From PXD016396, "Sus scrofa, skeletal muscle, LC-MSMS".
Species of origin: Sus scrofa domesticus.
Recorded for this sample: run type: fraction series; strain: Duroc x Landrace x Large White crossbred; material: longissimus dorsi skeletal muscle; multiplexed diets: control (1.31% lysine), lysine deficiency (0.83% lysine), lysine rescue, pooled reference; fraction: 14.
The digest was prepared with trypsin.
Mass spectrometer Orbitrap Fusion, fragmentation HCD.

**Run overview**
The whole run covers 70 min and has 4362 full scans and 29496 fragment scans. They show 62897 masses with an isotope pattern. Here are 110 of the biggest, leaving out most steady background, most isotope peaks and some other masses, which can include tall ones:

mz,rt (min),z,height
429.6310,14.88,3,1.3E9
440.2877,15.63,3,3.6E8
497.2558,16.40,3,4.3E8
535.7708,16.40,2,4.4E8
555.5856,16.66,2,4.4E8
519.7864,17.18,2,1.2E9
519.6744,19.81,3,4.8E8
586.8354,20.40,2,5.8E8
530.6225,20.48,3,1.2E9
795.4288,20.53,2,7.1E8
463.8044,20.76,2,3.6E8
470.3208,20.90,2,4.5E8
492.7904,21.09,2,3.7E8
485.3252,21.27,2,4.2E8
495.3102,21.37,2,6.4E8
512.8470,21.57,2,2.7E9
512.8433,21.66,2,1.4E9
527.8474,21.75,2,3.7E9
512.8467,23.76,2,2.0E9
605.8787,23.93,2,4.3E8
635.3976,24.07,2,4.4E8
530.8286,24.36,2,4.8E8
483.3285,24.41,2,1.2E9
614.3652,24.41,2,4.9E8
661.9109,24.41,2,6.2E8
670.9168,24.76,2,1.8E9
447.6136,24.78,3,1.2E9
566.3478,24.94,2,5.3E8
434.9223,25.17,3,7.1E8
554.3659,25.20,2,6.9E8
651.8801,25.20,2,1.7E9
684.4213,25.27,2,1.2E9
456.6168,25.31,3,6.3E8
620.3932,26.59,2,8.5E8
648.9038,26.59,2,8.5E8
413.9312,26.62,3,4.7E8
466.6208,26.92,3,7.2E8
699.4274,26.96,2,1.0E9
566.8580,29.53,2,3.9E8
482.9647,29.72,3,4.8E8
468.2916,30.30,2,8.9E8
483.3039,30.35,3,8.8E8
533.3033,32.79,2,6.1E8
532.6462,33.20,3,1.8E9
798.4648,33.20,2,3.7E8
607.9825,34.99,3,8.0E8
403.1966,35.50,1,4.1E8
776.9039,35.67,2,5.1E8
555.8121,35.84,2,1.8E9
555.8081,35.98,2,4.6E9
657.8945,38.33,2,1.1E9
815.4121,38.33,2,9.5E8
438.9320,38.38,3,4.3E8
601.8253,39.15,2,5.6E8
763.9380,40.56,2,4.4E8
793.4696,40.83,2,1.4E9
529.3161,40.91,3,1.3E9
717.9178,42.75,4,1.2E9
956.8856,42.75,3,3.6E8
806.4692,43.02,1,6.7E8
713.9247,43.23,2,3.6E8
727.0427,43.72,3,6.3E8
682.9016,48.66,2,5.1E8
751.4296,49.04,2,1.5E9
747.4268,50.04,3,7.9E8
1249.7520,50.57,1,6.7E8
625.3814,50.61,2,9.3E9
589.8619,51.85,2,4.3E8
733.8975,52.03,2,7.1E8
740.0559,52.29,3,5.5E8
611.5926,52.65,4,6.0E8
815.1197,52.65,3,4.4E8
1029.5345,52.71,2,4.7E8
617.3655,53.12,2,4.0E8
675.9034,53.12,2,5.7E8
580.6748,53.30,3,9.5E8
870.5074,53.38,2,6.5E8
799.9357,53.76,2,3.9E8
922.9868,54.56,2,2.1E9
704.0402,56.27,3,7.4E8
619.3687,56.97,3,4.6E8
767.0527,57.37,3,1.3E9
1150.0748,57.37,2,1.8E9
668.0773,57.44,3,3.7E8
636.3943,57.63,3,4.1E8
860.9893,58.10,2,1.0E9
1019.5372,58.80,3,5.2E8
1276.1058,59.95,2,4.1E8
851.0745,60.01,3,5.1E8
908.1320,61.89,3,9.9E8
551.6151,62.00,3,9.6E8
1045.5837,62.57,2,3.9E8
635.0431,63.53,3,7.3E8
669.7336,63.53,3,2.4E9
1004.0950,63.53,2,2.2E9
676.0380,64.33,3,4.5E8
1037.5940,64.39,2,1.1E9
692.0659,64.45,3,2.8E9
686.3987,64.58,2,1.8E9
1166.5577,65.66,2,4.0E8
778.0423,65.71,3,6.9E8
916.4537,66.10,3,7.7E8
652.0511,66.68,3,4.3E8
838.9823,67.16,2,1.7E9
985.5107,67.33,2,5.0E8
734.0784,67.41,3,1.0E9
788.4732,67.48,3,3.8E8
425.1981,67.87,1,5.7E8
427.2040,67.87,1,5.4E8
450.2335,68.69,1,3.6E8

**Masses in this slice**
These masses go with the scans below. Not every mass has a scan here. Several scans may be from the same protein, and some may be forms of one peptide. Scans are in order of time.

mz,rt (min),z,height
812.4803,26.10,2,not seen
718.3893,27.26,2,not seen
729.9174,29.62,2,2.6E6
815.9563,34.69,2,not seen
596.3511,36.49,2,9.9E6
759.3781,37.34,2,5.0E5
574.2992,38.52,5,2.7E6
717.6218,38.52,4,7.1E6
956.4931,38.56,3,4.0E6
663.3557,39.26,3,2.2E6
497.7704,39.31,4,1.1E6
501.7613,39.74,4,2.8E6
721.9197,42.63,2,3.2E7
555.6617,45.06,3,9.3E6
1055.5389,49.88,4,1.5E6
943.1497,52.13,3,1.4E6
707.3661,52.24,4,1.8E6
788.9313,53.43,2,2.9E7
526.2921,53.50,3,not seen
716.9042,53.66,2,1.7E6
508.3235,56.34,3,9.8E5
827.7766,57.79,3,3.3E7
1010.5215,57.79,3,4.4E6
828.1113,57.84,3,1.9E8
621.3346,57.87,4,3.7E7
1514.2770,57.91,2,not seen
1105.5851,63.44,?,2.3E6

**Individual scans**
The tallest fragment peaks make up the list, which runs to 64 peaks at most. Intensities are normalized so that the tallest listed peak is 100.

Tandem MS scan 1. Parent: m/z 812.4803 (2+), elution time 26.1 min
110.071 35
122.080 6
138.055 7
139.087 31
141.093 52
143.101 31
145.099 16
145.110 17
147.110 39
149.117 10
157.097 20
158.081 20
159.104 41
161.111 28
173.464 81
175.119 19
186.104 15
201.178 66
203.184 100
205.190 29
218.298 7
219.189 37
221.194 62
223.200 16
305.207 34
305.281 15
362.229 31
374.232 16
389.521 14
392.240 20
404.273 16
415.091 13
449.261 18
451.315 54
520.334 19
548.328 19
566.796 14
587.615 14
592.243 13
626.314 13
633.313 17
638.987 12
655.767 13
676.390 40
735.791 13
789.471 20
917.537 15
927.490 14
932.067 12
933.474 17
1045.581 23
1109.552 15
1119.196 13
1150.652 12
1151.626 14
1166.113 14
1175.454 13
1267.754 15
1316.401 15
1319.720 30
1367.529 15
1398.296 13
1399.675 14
Ions assigned: y(1) (451.315), b(1) (392.240), b(2) (449.261), b(3) (548.328), b(4) (676.390), b(5) (789.471), b(6) (917.537), b(7) (1045.581), a(3) (520.334), intact tag (305.207)
Likeliest peptide: (+304.21)-SGVQLQQQK(+304.21), probability 0.95

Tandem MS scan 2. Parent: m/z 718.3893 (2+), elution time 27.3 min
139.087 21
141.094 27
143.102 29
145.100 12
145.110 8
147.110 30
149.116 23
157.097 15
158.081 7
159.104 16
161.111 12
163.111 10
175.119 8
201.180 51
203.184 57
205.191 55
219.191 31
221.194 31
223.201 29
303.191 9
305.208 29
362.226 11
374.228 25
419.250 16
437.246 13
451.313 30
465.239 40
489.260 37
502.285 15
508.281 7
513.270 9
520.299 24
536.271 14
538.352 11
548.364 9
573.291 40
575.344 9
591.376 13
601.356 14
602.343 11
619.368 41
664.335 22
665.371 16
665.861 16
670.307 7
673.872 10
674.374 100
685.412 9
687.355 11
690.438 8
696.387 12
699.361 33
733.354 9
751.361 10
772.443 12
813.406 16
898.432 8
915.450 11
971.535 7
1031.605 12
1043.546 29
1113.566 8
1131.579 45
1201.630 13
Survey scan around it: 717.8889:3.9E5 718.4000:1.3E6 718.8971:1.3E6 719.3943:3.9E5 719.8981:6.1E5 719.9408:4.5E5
Ions assigned: y(1) (451.313), y(2) (538.352), y(3) (685.412), y(4) (772.443), y(6) (971.535), b(1) (465.239), b(2) (536.271), b(3) (664.335), b(4) (751.361), b(5) (898.432), b(4)-H2O (733.354), a(1) (437.246), a(2) (508.281), intact tag (305.208)
Likeliest peptide: (+304.21)-C(+57.02)AQSFSK(+304.21), probability 0.85; another sequence or form, probability 0.15

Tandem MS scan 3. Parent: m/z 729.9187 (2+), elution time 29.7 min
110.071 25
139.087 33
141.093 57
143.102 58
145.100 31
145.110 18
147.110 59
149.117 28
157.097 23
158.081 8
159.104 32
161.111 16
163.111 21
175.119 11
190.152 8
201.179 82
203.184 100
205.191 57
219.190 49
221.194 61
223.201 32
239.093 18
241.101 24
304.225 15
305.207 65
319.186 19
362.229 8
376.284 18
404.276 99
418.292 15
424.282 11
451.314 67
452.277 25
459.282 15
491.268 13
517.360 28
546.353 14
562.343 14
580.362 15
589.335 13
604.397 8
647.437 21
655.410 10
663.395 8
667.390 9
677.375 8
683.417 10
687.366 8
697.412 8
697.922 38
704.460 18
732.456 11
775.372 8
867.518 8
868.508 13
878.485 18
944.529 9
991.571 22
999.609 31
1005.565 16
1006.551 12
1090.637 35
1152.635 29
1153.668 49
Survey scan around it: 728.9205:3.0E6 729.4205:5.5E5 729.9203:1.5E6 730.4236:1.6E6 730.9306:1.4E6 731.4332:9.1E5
Ions assigned: y(1) (451.314), y(2) (580.362), b(1) (404.276), b(2) (517.360), b(3) (604.397), b(4) (732.456), y(2)-H2O (562.343), y(3)-CH4SO (663.395), y(5)-CH4SO (878.485), y(6)-CH4SO (991.571), b(6)-CH4SO (944.529), a(1) (376.284), a(4) (704.460), prec-CH4SO++ (697.922)
Likeliest peptide: (+304.21)-VLSQM(+15.99)EK(+304.21), probability 0.99

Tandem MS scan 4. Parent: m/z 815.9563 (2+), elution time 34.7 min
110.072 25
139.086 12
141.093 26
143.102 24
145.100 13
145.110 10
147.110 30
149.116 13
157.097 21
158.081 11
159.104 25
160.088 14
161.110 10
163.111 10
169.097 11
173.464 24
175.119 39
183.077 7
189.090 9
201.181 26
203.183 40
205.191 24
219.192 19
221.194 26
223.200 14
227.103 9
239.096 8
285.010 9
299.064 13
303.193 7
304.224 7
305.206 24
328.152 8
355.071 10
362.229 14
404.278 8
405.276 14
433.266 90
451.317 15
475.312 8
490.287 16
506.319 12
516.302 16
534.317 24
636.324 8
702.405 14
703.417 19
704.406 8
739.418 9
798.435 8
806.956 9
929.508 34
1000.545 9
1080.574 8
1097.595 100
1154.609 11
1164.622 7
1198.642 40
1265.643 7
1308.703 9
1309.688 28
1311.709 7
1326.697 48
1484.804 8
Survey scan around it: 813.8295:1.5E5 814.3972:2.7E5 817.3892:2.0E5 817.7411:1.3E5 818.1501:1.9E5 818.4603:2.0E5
Ions assigned: y(1) (175.119), y(7) (703.417), y(9) (929.508), y(10) (1000.545), y(11) (1097.595), y(12) (1198.642), b(1) (433.266), b(2) (534.317), b(4) (702.405), y(11)-NH3 (1080.574), b(2)-H2O (516.302), a(1) (405.276), a(2) (506.319), prec-H2O++ (806.956), int(PET) (328.152)
Likeliest peptide: (+304.21)-QTPAPETVVSAAR, probability 0.99

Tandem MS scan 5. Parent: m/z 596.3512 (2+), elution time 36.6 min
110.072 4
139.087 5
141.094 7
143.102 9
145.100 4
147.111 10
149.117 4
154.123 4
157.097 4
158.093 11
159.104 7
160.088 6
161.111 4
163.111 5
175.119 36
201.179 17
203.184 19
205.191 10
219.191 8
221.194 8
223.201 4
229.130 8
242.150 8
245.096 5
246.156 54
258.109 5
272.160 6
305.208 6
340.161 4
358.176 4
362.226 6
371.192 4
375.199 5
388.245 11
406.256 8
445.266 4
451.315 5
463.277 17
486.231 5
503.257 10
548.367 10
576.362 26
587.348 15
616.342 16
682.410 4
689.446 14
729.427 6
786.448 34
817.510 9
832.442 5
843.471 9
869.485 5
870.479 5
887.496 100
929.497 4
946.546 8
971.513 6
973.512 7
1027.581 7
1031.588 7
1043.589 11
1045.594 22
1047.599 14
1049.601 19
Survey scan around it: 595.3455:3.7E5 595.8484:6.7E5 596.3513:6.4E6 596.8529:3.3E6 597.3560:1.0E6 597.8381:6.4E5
Ions assigned: y(1) (175.119), y(2) (246.156), y(3) (375.199), y(4) (503.257), y(5) (616.342), y(6) (729.427), y(7) (786.448), b(1) (406.256), b(2) (463.277), b(3) (576.362), b(4) (689.446), b(5) (817.510), b(6) (946.546), y(1)-NH3 (158.093), y(2)-NH3 (229.130), y(3)-NH3 (358.176), y(4)-NH3 (486.231), a(3) (548.367), prec-H2O++ (587.348), int(LQ) (242.150), int(QE) (258.109), int(LQE) (371.192)
Likeliest peptide: (+304.21)-TGILQEAR, probability 0.99

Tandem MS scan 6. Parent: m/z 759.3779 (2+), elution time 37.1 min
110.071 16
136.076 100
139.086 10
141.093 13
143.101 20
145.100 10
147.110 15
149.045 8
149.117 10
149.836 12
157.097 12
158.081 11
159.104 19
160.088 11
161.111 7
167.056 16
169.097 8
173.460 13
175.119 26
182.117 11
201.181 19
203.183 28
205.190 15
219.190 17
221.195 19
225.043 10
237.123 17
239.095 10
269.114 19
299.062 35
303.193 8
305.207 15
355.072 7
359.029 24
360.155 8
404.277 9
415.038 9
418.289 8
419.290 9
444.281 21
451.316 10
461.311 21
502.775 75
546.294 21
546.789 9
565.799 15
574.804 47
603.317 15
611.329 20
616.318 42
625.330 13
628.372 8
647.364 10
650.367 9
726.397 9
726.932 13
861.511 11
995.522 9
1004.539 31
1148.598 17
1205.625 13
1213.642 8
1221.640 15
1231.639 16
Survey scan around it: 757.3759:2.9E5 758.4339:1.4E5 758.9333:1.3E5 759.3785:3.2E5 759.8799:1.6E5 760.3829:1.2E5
Ions assigned: -
Likeliest peptide: no peptide assigned

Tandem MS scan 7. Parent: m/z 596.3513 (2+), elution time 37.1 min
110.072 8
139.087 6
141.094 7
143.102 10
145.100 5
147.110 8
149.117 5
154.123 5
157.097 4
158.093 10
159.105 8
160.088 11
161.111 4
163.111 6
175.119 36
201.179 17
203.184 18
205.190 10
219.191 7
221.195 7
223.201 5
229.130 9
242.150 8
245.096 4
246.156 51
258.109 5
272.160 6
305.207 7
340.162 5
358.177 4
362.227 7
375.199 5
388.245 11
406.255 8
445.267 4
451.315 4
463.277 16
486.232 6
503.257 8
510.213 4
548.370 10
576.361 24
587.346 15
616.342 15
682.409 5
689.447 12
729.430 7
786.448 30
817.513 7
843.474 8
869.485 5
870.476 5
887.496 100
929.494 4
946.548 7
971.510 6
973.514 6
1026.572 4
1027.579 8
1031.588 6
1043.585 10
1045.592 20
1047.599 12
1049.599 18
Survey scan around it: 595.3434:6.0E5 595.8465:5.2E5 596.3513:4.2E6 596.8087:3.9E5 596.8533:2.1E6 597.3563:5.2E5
Same precursor as scan 5 and at about the same time. The peaks in common include scan 5's b(6), y(1), y(2), y(3), y(4), y(5), y(6) and y(7).
Ions assigned: y(1) (175.119), y(2) (246.156), y(3) (375.199), y(4) (503.257), y(5) (616.342), y(6) (729.430), y(7) (786.448), b(1) (406.255), b(2) (463.277), b(3) (576.361), b(4) (689.447), b(5) (817.513), b(6) (946.548), y(1)-NH3 (158.093), y(2)-NH3 (229.130), y(3)-NH3 (358.177), y(4)-NH3 (486.232), b(2)-H2O (445.267), a(3) (548.370), prec-H2O++ (587.346), int(LQ) (242.150), int(QE) (258.109)
Likeliest peptide: (+304.21)-TGILQEAR, probability 0.99

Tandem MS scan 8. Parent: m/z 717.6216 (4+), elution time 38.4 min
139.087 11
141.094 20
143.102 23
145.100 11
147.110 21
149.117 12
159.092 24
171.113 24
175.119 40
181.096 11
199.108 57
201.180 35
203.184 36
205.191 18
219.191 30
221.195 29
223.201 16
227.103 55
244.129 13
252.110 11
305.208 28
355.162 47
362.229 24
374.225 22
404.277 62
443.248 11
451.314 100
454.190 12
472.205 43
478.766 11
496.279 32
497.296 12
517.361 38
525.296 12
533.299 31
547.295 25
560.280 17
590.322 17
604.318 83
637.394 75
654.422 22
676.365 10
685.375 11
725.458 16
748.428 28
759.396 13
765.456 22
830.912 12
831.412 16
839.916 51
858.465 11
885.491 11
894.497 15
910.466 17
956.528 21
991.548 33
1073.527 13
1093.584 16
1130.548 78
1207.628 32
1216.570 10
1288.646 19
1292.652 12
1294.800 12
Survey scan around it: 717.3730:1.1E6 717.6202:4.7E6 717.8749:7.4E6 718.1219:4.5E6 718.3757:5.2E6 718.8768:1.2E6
Ions assigned: y(1) (451.314), y(2) (637.394), y(3) (765.456), y(4) (894.497), y(5) (991.548), y(5)++ (496.279), b(1) (404.277), b(2) (517.361), b(3) (654.422), b(4) (725.458), b(5) (885.491), b(5)++ (443.248), b(6) (956.528), b(6)++ (478.766), b(7) (1093.584), b(7)++ (547.295), b(8) (1207.628), b(8)++ (604.318), b(13)++ (839.916), b(13)+++ (560.280), y(3)-NH3 (748.428), int(PT-CO) (171.113), int(PT-H2O) (181.096), int(PT) (199.108), int(PE) (227.103), int(HN) (252.110), int(PEQ) (355.162), int(PTGTD) (472.205), imm. W (159.092)
Likeliest peptide: (+304.21)-VLHAC(+57.02)AHNPTGTDPTPEQWK(+304.21), probability 0.99

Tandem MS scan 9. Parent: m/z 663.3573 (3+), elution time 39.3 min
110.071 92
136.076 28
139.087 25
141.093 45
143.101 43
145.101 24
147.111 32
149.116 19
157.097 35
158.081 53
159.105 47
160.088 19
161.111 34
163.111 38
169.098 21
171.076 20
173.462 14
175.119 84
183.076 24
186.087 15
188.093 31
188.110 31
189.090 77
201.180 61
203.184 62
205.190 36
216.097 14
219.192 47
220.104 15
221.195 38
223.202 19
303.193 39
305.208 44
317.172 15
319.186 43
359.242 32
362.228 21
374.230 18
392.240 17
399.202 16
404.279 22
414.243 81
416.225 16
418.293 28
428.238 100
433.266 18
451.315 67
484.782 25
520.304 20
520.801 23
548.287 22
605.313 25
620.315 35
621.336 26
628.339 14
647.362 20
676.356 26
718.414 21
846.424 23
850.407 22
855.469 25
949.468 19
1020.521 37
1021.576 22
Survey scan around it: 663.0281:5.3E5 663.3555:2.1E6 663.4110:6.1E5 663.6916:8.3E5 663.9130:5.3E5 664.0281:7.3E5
Ions assigned: y(1) (175.119), y(3) (359.242), y(5) (621.336), y(7) (850.407), y(8) (949.468), y(9) (1020.521), b(4) (718.414), b(5) (855.469), b(5)++ (428.238), b(6)++ (484.782), b(7)++ (520.304), b(7)-H2O (1021.576), imm. H (110.071), b(7)++ 13C (520.801)
Likeliest peptide: (+304.21)-RGEAHLAVNDFDLAR, probability 0.99

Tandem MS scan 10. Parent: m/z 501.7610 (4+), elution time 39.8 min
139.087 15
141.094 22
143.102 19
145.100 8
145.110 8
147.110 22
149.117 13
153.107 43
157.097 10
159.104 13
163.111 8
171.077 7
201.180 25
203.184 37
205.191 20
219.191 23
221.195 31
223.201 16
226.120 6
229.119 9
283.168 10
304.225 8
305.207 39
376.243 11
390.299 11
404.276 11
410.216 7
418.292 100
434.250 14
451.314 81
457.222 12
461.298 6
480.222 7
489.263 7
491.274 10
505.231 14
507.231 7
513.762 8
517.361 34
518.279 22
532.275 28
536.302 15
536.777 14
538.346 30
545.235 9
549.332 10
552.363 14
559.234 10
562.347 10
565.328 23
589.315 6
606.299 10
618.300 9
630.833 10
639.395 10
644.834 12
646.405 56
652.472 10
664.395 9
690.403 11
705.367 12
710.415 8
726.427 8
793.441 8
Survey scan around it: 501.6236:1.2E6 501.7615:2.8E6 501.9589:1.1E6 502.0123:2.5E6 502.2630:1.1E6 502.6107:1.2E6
Ions assigned: -
Likeliest peptide: unidentified

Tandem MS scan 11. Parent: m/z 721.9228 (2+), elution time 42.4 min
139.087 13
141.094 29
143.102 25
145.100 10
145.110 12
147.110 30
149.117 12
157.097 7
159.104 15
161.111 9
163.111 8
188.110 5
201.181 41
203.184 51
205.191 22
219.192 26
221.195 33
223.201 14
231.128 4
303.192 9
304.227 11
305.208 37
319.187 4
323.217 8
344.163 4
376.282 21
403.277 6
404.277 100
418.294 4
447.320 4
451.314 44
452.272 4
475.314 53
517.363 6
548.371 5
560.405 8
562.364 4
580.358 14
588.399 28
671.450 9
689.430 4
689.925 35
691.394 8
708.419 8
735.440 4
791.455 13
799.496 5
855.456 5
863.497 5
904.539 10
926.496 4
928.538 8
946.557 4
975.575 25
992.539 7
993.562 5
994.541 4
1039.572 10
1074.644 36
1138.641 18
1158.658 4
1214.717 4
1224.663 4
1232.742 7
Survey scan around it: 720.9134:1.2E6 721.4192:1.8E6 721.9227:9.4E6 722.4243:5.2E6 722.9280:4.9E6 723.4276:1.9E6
Ions assigned: y(1) (451.314), y(2) (580.358), y(3) (708.419), y(5) (926.496), y(6) (1039.572), b(1) (404.277), b(2) (517.363), b(4) (735.440), b(5) (863.497), b(6) (992.539), y(3)-NH3 (691.394), a(1) (376.282)
Likeliest peptide: (+304.21)-VLSMQEK(+304.21), probability 0.40; (+304.21)-VLSQMEK(+304.21), probability 0.35; another sequence or form, probability 0.25
The peaks leave doubt about the order of one residue pair.

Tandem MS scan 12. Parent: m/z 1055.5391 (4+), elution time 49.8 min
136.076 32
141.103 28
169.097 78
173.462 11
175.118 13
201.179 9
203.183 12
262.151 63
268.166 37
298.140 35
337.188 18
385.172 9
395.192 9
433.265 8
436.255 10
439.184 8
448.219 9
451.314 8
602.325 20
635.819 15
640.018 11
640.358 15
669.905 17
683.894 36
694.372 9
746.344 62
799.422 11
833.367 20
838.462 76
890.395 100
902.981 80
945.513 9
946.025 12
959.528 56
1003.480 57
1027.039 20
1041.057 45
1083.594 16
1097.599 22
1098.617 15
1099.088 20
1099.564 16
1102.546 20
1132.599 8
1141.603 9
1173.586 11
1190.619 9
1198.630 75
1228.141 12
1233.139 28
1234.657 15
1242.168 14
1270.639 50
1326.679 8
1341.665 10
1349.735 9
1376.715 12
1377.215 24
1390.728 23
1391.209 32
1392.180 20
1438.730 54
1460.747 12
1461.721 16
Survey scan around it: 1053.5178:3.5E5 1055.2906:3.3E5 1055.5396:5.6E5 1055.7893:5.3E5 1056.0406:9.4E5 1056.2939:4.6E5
Ions assigned: y(1) (175.118), y(2) (262.151), y(7) (746.344), y(8) (833.367), y(9) (890.395), y(10) (1003.480), y(11) (1102.546), y(12) (1173.586), y(13) (1270.639), y(13)++ (635.819), y(14) (1341.665), y(15) (1438.730), b(11)++ (683.894), b(14)++ (838.462), b(15)++ (902.981), b(15)+++ (602.325), b(16)++ (959.528), b(16)+++ (640.018), b(17)++ (1041.057), b(17)+++ (694.372), b(18)++ (1097.599), b(20)++ (1198.630), b(20)+++ (799.422), b(24)++ (1390.728), b(33)+++ (1190.619), b(19)-NH3++ (1132.599), b(21)-H2O++ (1233.139), int(AP-CO) (141.103), int(AP) (169.097), int(PAV) (268.166), int(PAE) (298.140), int(PAPA) (337.188), int(SPAE) (385.172), int(PAEP) (395.192), int(PAPAV) (436.255), int(PPDE) (439.184), imm. Y (136.076), b(16)+++ 13C (640.358)
Likeliest peptide: (+304.21)-RGPTRPTAPGAPPDEIYLSDSPAEPAPAVLGSPSQGDSR picked at isotope +1, probability 0.99

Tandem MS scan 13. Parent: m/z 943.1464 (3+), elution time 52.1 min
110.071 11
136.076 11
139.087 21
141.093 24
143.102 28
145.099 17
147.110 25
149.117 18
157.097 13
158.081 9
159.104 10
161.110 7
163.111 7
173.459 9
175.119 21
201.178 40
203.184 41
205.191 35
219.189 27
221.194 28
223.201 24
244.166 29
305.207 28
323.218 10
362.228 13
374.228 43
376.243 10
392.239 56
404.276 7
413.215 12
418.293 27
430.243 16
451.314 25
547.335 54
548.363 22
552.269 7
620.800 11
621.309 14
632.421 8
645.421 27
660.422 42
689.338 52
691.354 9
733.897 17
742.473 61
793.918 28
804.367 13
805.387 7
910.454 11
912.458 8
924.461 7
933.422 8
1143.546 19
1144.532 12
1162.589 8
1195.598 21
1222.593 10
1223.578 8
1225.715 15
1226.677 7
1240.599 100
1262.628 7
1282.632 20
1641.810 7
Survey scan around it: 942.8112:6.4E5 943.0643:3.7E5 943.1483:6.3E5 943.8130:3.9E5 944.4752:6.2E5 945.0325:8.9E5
Ions assigned: y(1) (175.119), y(4) (430.243), y(7) (689.338), y(8) (804.367), y(9) (933.422), y(11) (1143.546), y(12) (1240.599), y(12)++ (620.800), b(1) (392.239), b(8)++ (793.918), y(4)-NH3 (413.215), y(12)-H2O (1222.593), y(12)-NH3 (1223.578), b(18)-NH3++ (1282.632), int(PPLED) (552.269), imm. Y (136.076)
Likeliest peptide: (+304.21)-SPWSNK(+304.21)YDPPLEDGAMPSAR picked at isotope +1, probability 0.90

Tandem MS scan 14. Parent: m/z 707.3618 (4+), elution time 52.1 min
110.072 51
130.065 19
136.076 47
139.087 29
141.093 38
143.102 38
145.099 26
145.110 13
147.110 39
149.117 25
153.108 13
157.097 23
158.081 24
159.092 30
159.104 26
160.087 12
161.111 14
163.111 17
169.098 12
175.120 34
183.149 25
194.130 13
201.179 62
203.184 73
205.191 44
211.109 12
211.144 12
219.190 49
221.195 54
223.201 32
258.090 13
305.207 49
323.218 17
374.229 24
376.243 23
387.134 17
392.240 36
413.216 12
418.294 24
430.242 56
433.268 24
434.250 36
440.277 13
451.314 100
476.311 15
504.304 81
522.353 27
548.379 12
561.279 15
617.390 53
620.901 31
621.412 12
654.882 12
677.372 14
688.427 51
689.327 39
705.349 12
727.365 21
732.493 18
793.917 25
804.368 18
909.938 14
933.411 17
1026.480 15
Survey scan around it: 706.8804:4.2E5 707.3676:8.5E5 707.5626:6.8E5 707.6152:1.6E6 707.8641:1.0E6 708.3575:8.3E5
Ions assigned: y(1) (175.120), y(4) (430.242), y(5) (561.279), y(8) (804.368), y(9) (933.411), b(1) (392.240), b(6)++ (654.882), b(8)++ (793.917), y(4)-NH3 (413.216), imm. Y (136.076), imm. W (159.092)
Likeliest peptide: (+304.21)-SPWSNK(+304.21)YDPPLEDGAMPSAR, probability 0.90

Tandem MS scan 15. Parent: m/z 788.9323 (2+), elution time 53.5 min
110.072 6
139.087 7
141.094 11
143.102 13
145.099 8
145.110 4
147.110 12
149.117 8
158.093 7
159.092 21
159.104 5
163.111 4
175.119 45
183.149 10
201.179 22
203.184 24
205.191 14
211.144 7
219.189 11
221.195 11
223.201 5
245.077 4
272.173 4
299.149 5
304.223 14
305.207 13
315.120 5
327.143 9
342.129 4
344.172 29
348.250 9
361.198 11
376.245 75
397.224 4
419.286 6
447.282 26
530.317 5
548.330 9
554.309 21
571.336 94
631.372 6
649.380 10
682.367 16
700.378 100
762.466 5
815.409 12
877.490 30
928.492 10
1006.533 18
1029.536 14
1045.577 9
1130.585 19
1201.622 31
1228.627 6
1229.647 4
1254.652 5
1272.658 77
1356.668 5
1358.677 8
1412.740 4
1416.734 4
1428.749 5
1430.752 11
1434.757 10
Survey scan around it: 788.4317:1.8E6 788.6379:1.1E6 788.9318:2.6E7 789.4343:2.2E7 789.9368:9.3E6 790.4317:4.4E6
Ions assigned: y(1) (175.119), y(2) (361.198), y(4) (571.336), y(5) (700.378), y(6) (815.409), y(7) (928.492), y(8) (1029.536), y(9) (1130.585), y(10) (1201.622), b(1) (376.245), b(2) (447.282), b(3) (548.330), b(4) (649.380), b(5) (762.466), b(6) (877.490), b(7) (1006.533), y(1)-NH3 (158.093), y(2)-NH3 (344.172), y(4)-NH3 (554.309), y(5)-H2O (682.367), b(3)-H2O (530.317), b(4)-H2O (631.372), a(1) (348.250), a(2) (419.286), int(PI-CO) (183.149), int(PI) (211.144), int(DE) (245.077), int(DEP) (342.129), int(PIW) (397.224), imm. W (159.092)
Likeliest peptide: (+304.21)-AATTLDEPIWR, probability 0.99

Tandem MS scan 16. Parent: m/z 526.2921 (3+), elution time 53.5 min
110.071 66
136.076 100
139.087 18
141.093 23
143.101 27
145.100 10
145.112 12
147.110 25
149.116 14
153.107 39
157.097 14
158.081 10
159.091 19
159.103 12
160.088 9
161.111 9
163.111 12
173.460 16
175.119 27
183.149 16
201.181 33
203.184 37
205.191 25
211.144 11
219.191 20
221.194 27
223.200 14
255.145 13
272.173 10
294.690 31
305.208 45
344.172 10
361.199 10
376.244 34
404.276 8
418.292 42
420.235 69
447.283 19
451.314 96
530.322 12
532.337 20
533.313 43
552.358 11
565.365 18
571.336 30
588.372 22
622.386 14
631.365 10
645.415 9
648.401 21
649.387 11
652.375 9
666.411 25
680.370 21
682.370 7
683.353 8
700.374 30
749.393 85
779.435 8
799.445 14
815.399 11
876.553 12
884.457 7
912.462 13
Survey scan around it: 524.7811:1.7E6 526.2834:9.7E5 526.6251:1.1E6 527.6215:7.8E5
The same neutral mass as scan 15, at another charge and at about the same time. The peaks in common include scan 15's b(1), b(2), b(4), y(1), y(2), y(4), y(5) and y(6).
Ions assigned: y(1) (175.119), y(2) (361.199), y(4) (571.336), y(5) (700.374), y(6) (815.399), b(1) (376.244), b(2) (447.283), b(4) (649.387), y(2)-NH3 (344.172), y(5)-H2O (682.370), y(5)-NH3 (683.353), b(3)-H2O (530.322), b(4)-H2O (631.365), imm. W (159.091)
Likeliest peptide: (+304.21)-AATTLDEPIWR, probability 0.99

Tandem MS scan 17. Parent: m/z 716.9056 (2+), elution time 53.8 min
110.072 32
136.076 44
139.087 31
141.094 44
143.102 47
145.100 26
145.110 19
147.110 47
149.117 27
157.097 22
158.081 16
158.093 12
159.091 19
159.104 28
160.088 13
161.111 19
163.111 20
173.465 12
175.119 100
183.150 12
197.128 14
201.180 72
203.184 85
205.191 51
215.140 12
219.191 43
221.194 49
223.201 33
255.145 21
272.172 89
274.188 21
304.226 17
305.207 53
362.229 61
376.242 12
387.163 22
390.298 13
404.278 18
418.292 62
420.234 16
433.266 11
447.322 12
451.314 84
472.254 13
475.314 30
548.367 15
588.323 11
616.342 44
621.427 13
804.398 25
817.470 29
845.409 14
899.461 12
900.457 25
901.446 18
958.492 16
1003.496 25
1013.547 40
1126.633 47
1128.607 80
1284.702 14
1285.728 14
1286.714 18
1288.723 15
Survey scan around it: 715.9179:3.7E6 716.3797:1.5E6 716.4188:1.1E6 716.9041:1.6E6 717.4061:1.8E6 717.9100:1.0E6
Ions assigned: y(1) (175.119), y(5) (616.342), y(7) (845.409), y(8) (958.492), b(1) (362.229), b(2) (475.314), b(5) (817.470), y(1)-NH3 (158.093), y(3)-NH3 (387.163), b(8)-NH3 (1126.633), a(2) (447.322)
Likeliest peptide: (+304.21)-GIINDVINDR, probability 0.80; another sequence or form, probability 0.20

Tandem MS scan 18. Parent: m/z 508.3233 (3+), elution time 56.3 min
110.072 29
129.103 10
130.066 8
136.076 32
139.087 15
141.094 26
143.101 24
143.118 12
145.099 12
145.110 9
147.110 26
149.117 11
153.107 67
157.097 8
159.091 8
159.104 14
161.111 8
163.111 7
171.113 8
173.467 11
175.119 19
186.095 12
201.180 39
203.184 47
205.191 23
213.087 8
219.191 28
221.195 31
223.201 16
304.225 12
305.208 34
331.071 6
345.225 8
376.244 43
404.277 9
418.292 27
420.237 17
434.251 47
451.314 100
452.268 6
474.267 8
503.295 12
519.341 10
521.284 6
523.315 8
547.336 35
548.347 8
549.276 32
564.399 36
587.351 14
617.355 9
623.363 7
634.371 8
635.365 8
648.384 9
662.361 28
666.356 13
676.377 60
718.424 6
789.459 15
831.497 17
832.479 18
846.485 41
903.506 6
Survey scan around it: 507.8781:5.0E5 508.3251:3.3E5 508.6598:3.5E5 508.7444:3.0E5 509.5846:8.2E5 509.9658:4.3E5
Ions assigned: y(1) (451.314), y(2) (564.399), b(1) (434.251), b(2) (547.336), b(3) (676.377), b(4) (789.459), b(5) (846.485), a(2) (519.341), a(3) (648.384)
Likeliest peptide: (+304.21)-ELELGILK(+304.21), probability 0.98

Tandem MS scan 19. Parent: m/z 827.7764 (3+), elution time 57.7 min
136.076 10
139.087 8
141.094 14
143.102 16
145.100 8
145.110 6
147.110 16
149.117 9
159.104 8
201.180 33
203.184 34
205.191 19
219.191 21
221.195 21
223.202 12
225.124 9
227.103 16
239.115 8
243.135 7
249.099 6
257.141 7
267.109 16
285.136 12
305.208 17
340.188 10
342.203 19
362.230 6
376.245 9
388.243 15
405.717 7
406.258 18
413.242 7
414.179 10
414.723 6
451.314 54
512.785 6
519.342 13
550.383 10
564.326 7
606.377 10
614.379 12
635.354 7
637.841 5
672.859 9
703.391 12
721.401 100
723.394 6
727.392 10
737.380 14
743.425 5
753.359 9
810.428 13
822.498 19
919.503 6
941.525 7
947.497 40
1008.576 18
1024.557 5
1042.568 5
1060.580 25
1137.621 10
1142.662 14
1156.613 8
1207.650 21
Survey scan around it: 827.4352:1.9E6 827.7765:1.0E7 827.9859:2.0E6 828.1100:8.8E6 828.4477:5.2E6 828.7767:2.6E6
Ions assigned: y(1) (451.314), y(2) (550.383), y(5) (822.498), y(6) (1008.576), y(7) (1137.621), y(8)++ (637.841), b(1) (406.258), b(2) (519.342), b(3) (606.377), b(4) (721.401), b(6) (947.497), b(7) (1060.580), b(8) (1207.650), b(9)++ (672.859), b(10)++ (737.380), b(4)-H2O (703.391), b(7)-H2O (1042.568), a(6) (919.503), int(EL-H2O) (225.124), int(PE) (227.103), int(HE-CO) (239.115), int(EL) (243.135), int(HE-H2O) (249.099), int(FH-CO) (257.141), int(HE) (267.109), int(FH) (285.136), int(PEL) (340.188), int(FHE) (414.179), int(PELFHE) (753.359)
Likeliest peptide: (+304.21)-TLSDPELFHEWTGNVK(+304.21), probability 0.99

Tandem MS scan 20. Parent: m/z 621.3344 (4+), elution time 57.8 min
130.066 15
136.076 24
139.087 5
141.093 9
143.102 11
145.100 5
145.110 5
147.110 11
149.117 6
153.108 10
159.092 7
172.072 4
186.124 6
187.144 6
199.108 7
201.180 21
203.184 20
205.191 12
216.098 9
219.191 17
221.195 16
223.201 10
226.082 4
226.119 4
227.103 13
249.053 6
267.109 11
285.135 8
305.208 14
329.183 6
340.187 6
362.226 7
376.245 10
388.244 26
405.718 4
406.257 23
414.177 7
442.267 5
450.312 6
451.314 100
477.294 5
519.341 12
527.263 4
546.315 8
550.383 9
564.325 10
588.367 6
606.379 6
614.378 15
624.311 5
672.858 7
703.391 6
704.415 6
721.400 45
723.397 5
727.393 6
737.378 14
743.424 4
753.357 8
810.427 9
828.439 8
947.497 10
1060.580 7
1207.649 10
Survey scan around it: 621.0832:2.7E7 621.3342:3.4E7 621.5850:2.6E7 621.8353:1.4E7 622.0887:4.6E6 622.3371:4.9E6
Ions assigned: y(1) (451.314), y(2) (550.383), b(1) (406.257), b(2) (519.341), b(3) (606.379), b(4) (721.400), b(6) (947.497), b(7) (1060.580), b(8) (1207.649), b(9)++ (672.858), b(10)++ (737.378), y(4)-NH3 (704.415), b(3)-H2O (588.367), b(4)-H2O (703.391), int(PEL) (340.187), int(FHE) (414.177), int(ELFH) (527.263), int(PELFH) (624.311), int(PELFHE) (753.357), imm. W (159.092)
Likeliest peptide: (+304.21)-TLSDPELFHEWTGNVK(+304.21) picked at isotope +1, probability 0.98

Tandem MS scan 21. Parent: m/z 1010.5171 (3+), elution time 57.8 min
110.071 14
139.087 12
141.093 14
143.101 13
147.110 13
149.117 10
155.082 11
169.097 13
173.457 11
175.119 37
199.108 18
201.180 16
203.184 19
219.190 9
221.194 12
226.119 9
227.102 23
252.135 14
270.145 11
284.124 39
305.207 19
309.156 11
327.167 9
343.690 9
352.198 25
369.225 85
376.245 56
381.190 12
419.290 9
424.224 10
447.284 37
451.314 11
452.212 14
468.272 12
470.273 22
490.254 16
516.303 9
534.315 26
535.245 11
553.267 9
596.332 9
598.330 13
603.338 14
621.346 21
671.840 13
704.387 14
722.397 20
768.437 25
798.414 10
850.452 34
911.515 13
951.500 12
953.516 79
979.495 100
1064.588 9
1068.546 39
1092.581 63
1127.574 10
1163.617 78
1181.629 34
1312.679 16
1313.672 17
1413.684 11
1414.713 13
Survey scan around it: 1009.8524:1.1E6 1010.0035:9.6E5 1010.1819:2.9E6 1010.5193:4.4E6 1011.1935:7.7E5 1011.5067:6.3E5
Ions assigned: y(1) (175.119), y(3) (369.225), y(4) (470.273), y(5) (598.330), y(7) (768.437), y(9) (953.516), y(10) (1068.546), y(11) (1181.629), y(12) (1312.679), b(1) (376.245), b(2) (447.284), b(3) (534.315), b(4) (621.346), b(5) (722.397), b(6) (850.452), b(7) (979.495), b(8) (1092.581), b(9) (1163.617), y(3)-NH3 (352.198), b(3)-H2O (516.303), b(4)-H2O (603.338), b(5)-H2O (704.387), a(2) (419.290), a(7) (951.500), a(8) (1064.588), int(GP) (155.082), int(AP) (169.097), int(TP) (199.108), int(GPA) (226.119), int(PE) (227.102), int(PAT-H2O) (252.135), int(PAT) (270.145), int(PEG) (284.124), int(QTP-H2O) (309.156), int(QTP) (327.167), int(PEGPA) (452.212), y(12) 13C (1313.672)
Likeliest peptide: (+304.21)-AASSTQELAPEGPATMLN(+0.98)GQGLQTPPR picked at isotope +2, probability 0.90

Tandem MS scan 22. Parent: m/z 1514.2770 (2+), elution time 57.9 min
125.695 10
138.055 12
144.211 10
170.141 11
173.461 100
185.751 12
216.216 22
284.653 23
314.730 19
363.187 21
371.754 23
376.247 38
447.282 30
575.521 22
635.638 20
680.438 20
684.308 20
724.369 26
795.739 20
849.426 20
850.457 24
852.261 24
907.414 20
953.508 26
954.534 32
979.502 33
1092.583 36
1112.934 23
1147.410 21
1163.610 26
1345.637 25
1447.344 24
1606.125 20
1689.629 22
Ions assigned: y(9) (953.508), b(1) (376.247), b(2) (447.282), b(6) (850.457), b(7) (979.502), b(8) (1092.583), b(9) (1163.610)
Likeliest peptide: (+304.21)-AASSTQELAPEGPATMLNGQGLQTPPR picked at isotope +1, probability 0.60; (+304.21)-AASSTQELAPEGPATMLN(+0.98)GQGLQTPPR, probability 0.30
Deamidation and a 13C precursor both add about 1 Da.

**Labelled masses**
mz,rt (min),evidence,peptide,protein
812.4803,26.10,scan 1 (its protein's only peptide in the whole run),(+304.21)-SGVQLQQQK(+304.21),SYNC (rests on one peptide)
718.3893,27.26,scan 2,(+304.21)-C(+57.02)AQSFSK(+304.21),GOT1
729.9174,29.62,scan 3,(+304.21)-VLSQM(+15.99)EK(+304.21),GOT1
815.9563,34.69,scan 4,(+304.21)-QTPAPETVVSAAR,SUN1
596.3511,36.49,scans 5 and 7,(+304.21)-TGILQEAR,Synaptopodin 2-like protein (A0A480SCG7)
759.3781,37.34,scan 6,unknown,-
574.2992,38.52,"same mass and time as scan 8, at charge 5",(+304.21)-VLHAC(+57.02)AHNPTGTDPTPEQWK(+304.21),GOT1
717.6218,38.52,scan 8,(+304.21)-VLHAC(+57.02)AHNPTGTDPTPEQWK(+304.21),GOT1
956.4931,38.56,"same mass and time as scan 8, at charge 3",(+304.21)-VLHAC(+57.02)AHNPTGTDPTPEQWK(+304.21),GOT1
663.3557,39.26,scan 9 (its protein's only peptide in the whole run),(+304.21)-RGEAHLAVNDFDLAR,peptidylprolyl isomerase (A0A8D1LK55) (rests on one peptide)
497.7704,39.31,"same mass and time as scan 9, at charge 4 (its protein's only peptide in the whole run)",(+304.21)-RGEAHLAVNDFDLAR,peptidylprolyl isomerase (A0A8D1LK55) (rests on one peptide)
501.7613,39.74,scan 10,unknown,-
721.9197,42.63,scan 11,(+304.21)-VLSMQEK(+304.21) (only a guess),-
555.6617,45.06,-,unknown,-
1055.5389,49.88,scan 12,(+304.21)-RGPTRPTAPGAPPDEIYLSDSPAEPAPAVLGSPSQGDSR picked at isotope +1,Synaptopodin 2-like protein (A0A480SCG7)
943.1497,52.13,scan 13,(+304.21)-SPWSNK(+304.21)YDPPLEDGAMPSAR picked at isotope +1,CAPZB
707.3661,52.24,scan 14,(+304.21)-SPWSNK(+304.21)YDPPLEDGAMPSAR,CAPZB
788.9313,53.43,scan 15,(+304.21)-AATTLDEPIWR,Synaptopodin 2-like protein (A0A480SCG7)
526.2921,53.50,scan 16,(+304.21)-AATTLDEPIWR,Synaptopodin 2-like protein (A0A480SCG7)
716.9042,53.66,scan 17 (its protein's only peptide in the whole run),(+304.21)-GIINDVINDR (uncertain),"ATP1B4, if the peptide is right (rests on one peptide)"
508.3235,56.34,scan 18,(+304.21)-ELELGILK(+304.21),SUN1
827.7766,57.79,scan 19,(+304.21)-TLSDPELFHEWTGNVK(+304.21),GOT1
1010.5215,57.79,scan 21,(+304.21)-AASSTQELAPEGPATMLN(+0.98)GQGLQTPPR picked at isotope +2,Synaptopodin 2-like protein (A0A480SCG7)
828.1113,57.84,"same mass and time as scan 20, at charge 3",(+304.21)-TLSDPELFHEWTGNVK(+304.21) picked at isotope +1,GOT1
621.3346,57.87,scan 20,(+304.21)-TLSDPELFHEWTGNVK(+304.21) picked at isotope +1,GOT1
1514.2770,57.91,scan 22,(+304.21)-AASSTQELAPEGPATMLNGQGLQTPPR picked at isotope +1 (uncertain),Synaptopodin 2-like protein (A0A480SCG7)
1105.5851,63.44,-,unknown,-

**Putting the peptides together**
- Scans 2, 3, 8, 19 and 20: 4 peptides of Aspartate aminotransferase, cytoplasmic (GOT1, P00503). These scans cover residues 188-207, 253-259, 284-290 and 310-325 of its 413 residues.
- Scans 4 and 18: 2 peptides of Sad1 and UNC84 domain containing 1 (SUN1, A0A8D1PZ32). These scans cover residues 738-745 and 756-768 of its 969 residues.
- Scans 5, 7, 12, 15, 16, 21 and 22: 4 peptides of Synaptopodin 2-like protein (A0A480SCG7). These scans cover residues 160-198, 398-424, 622-629 and 912-922 of its 978 residues.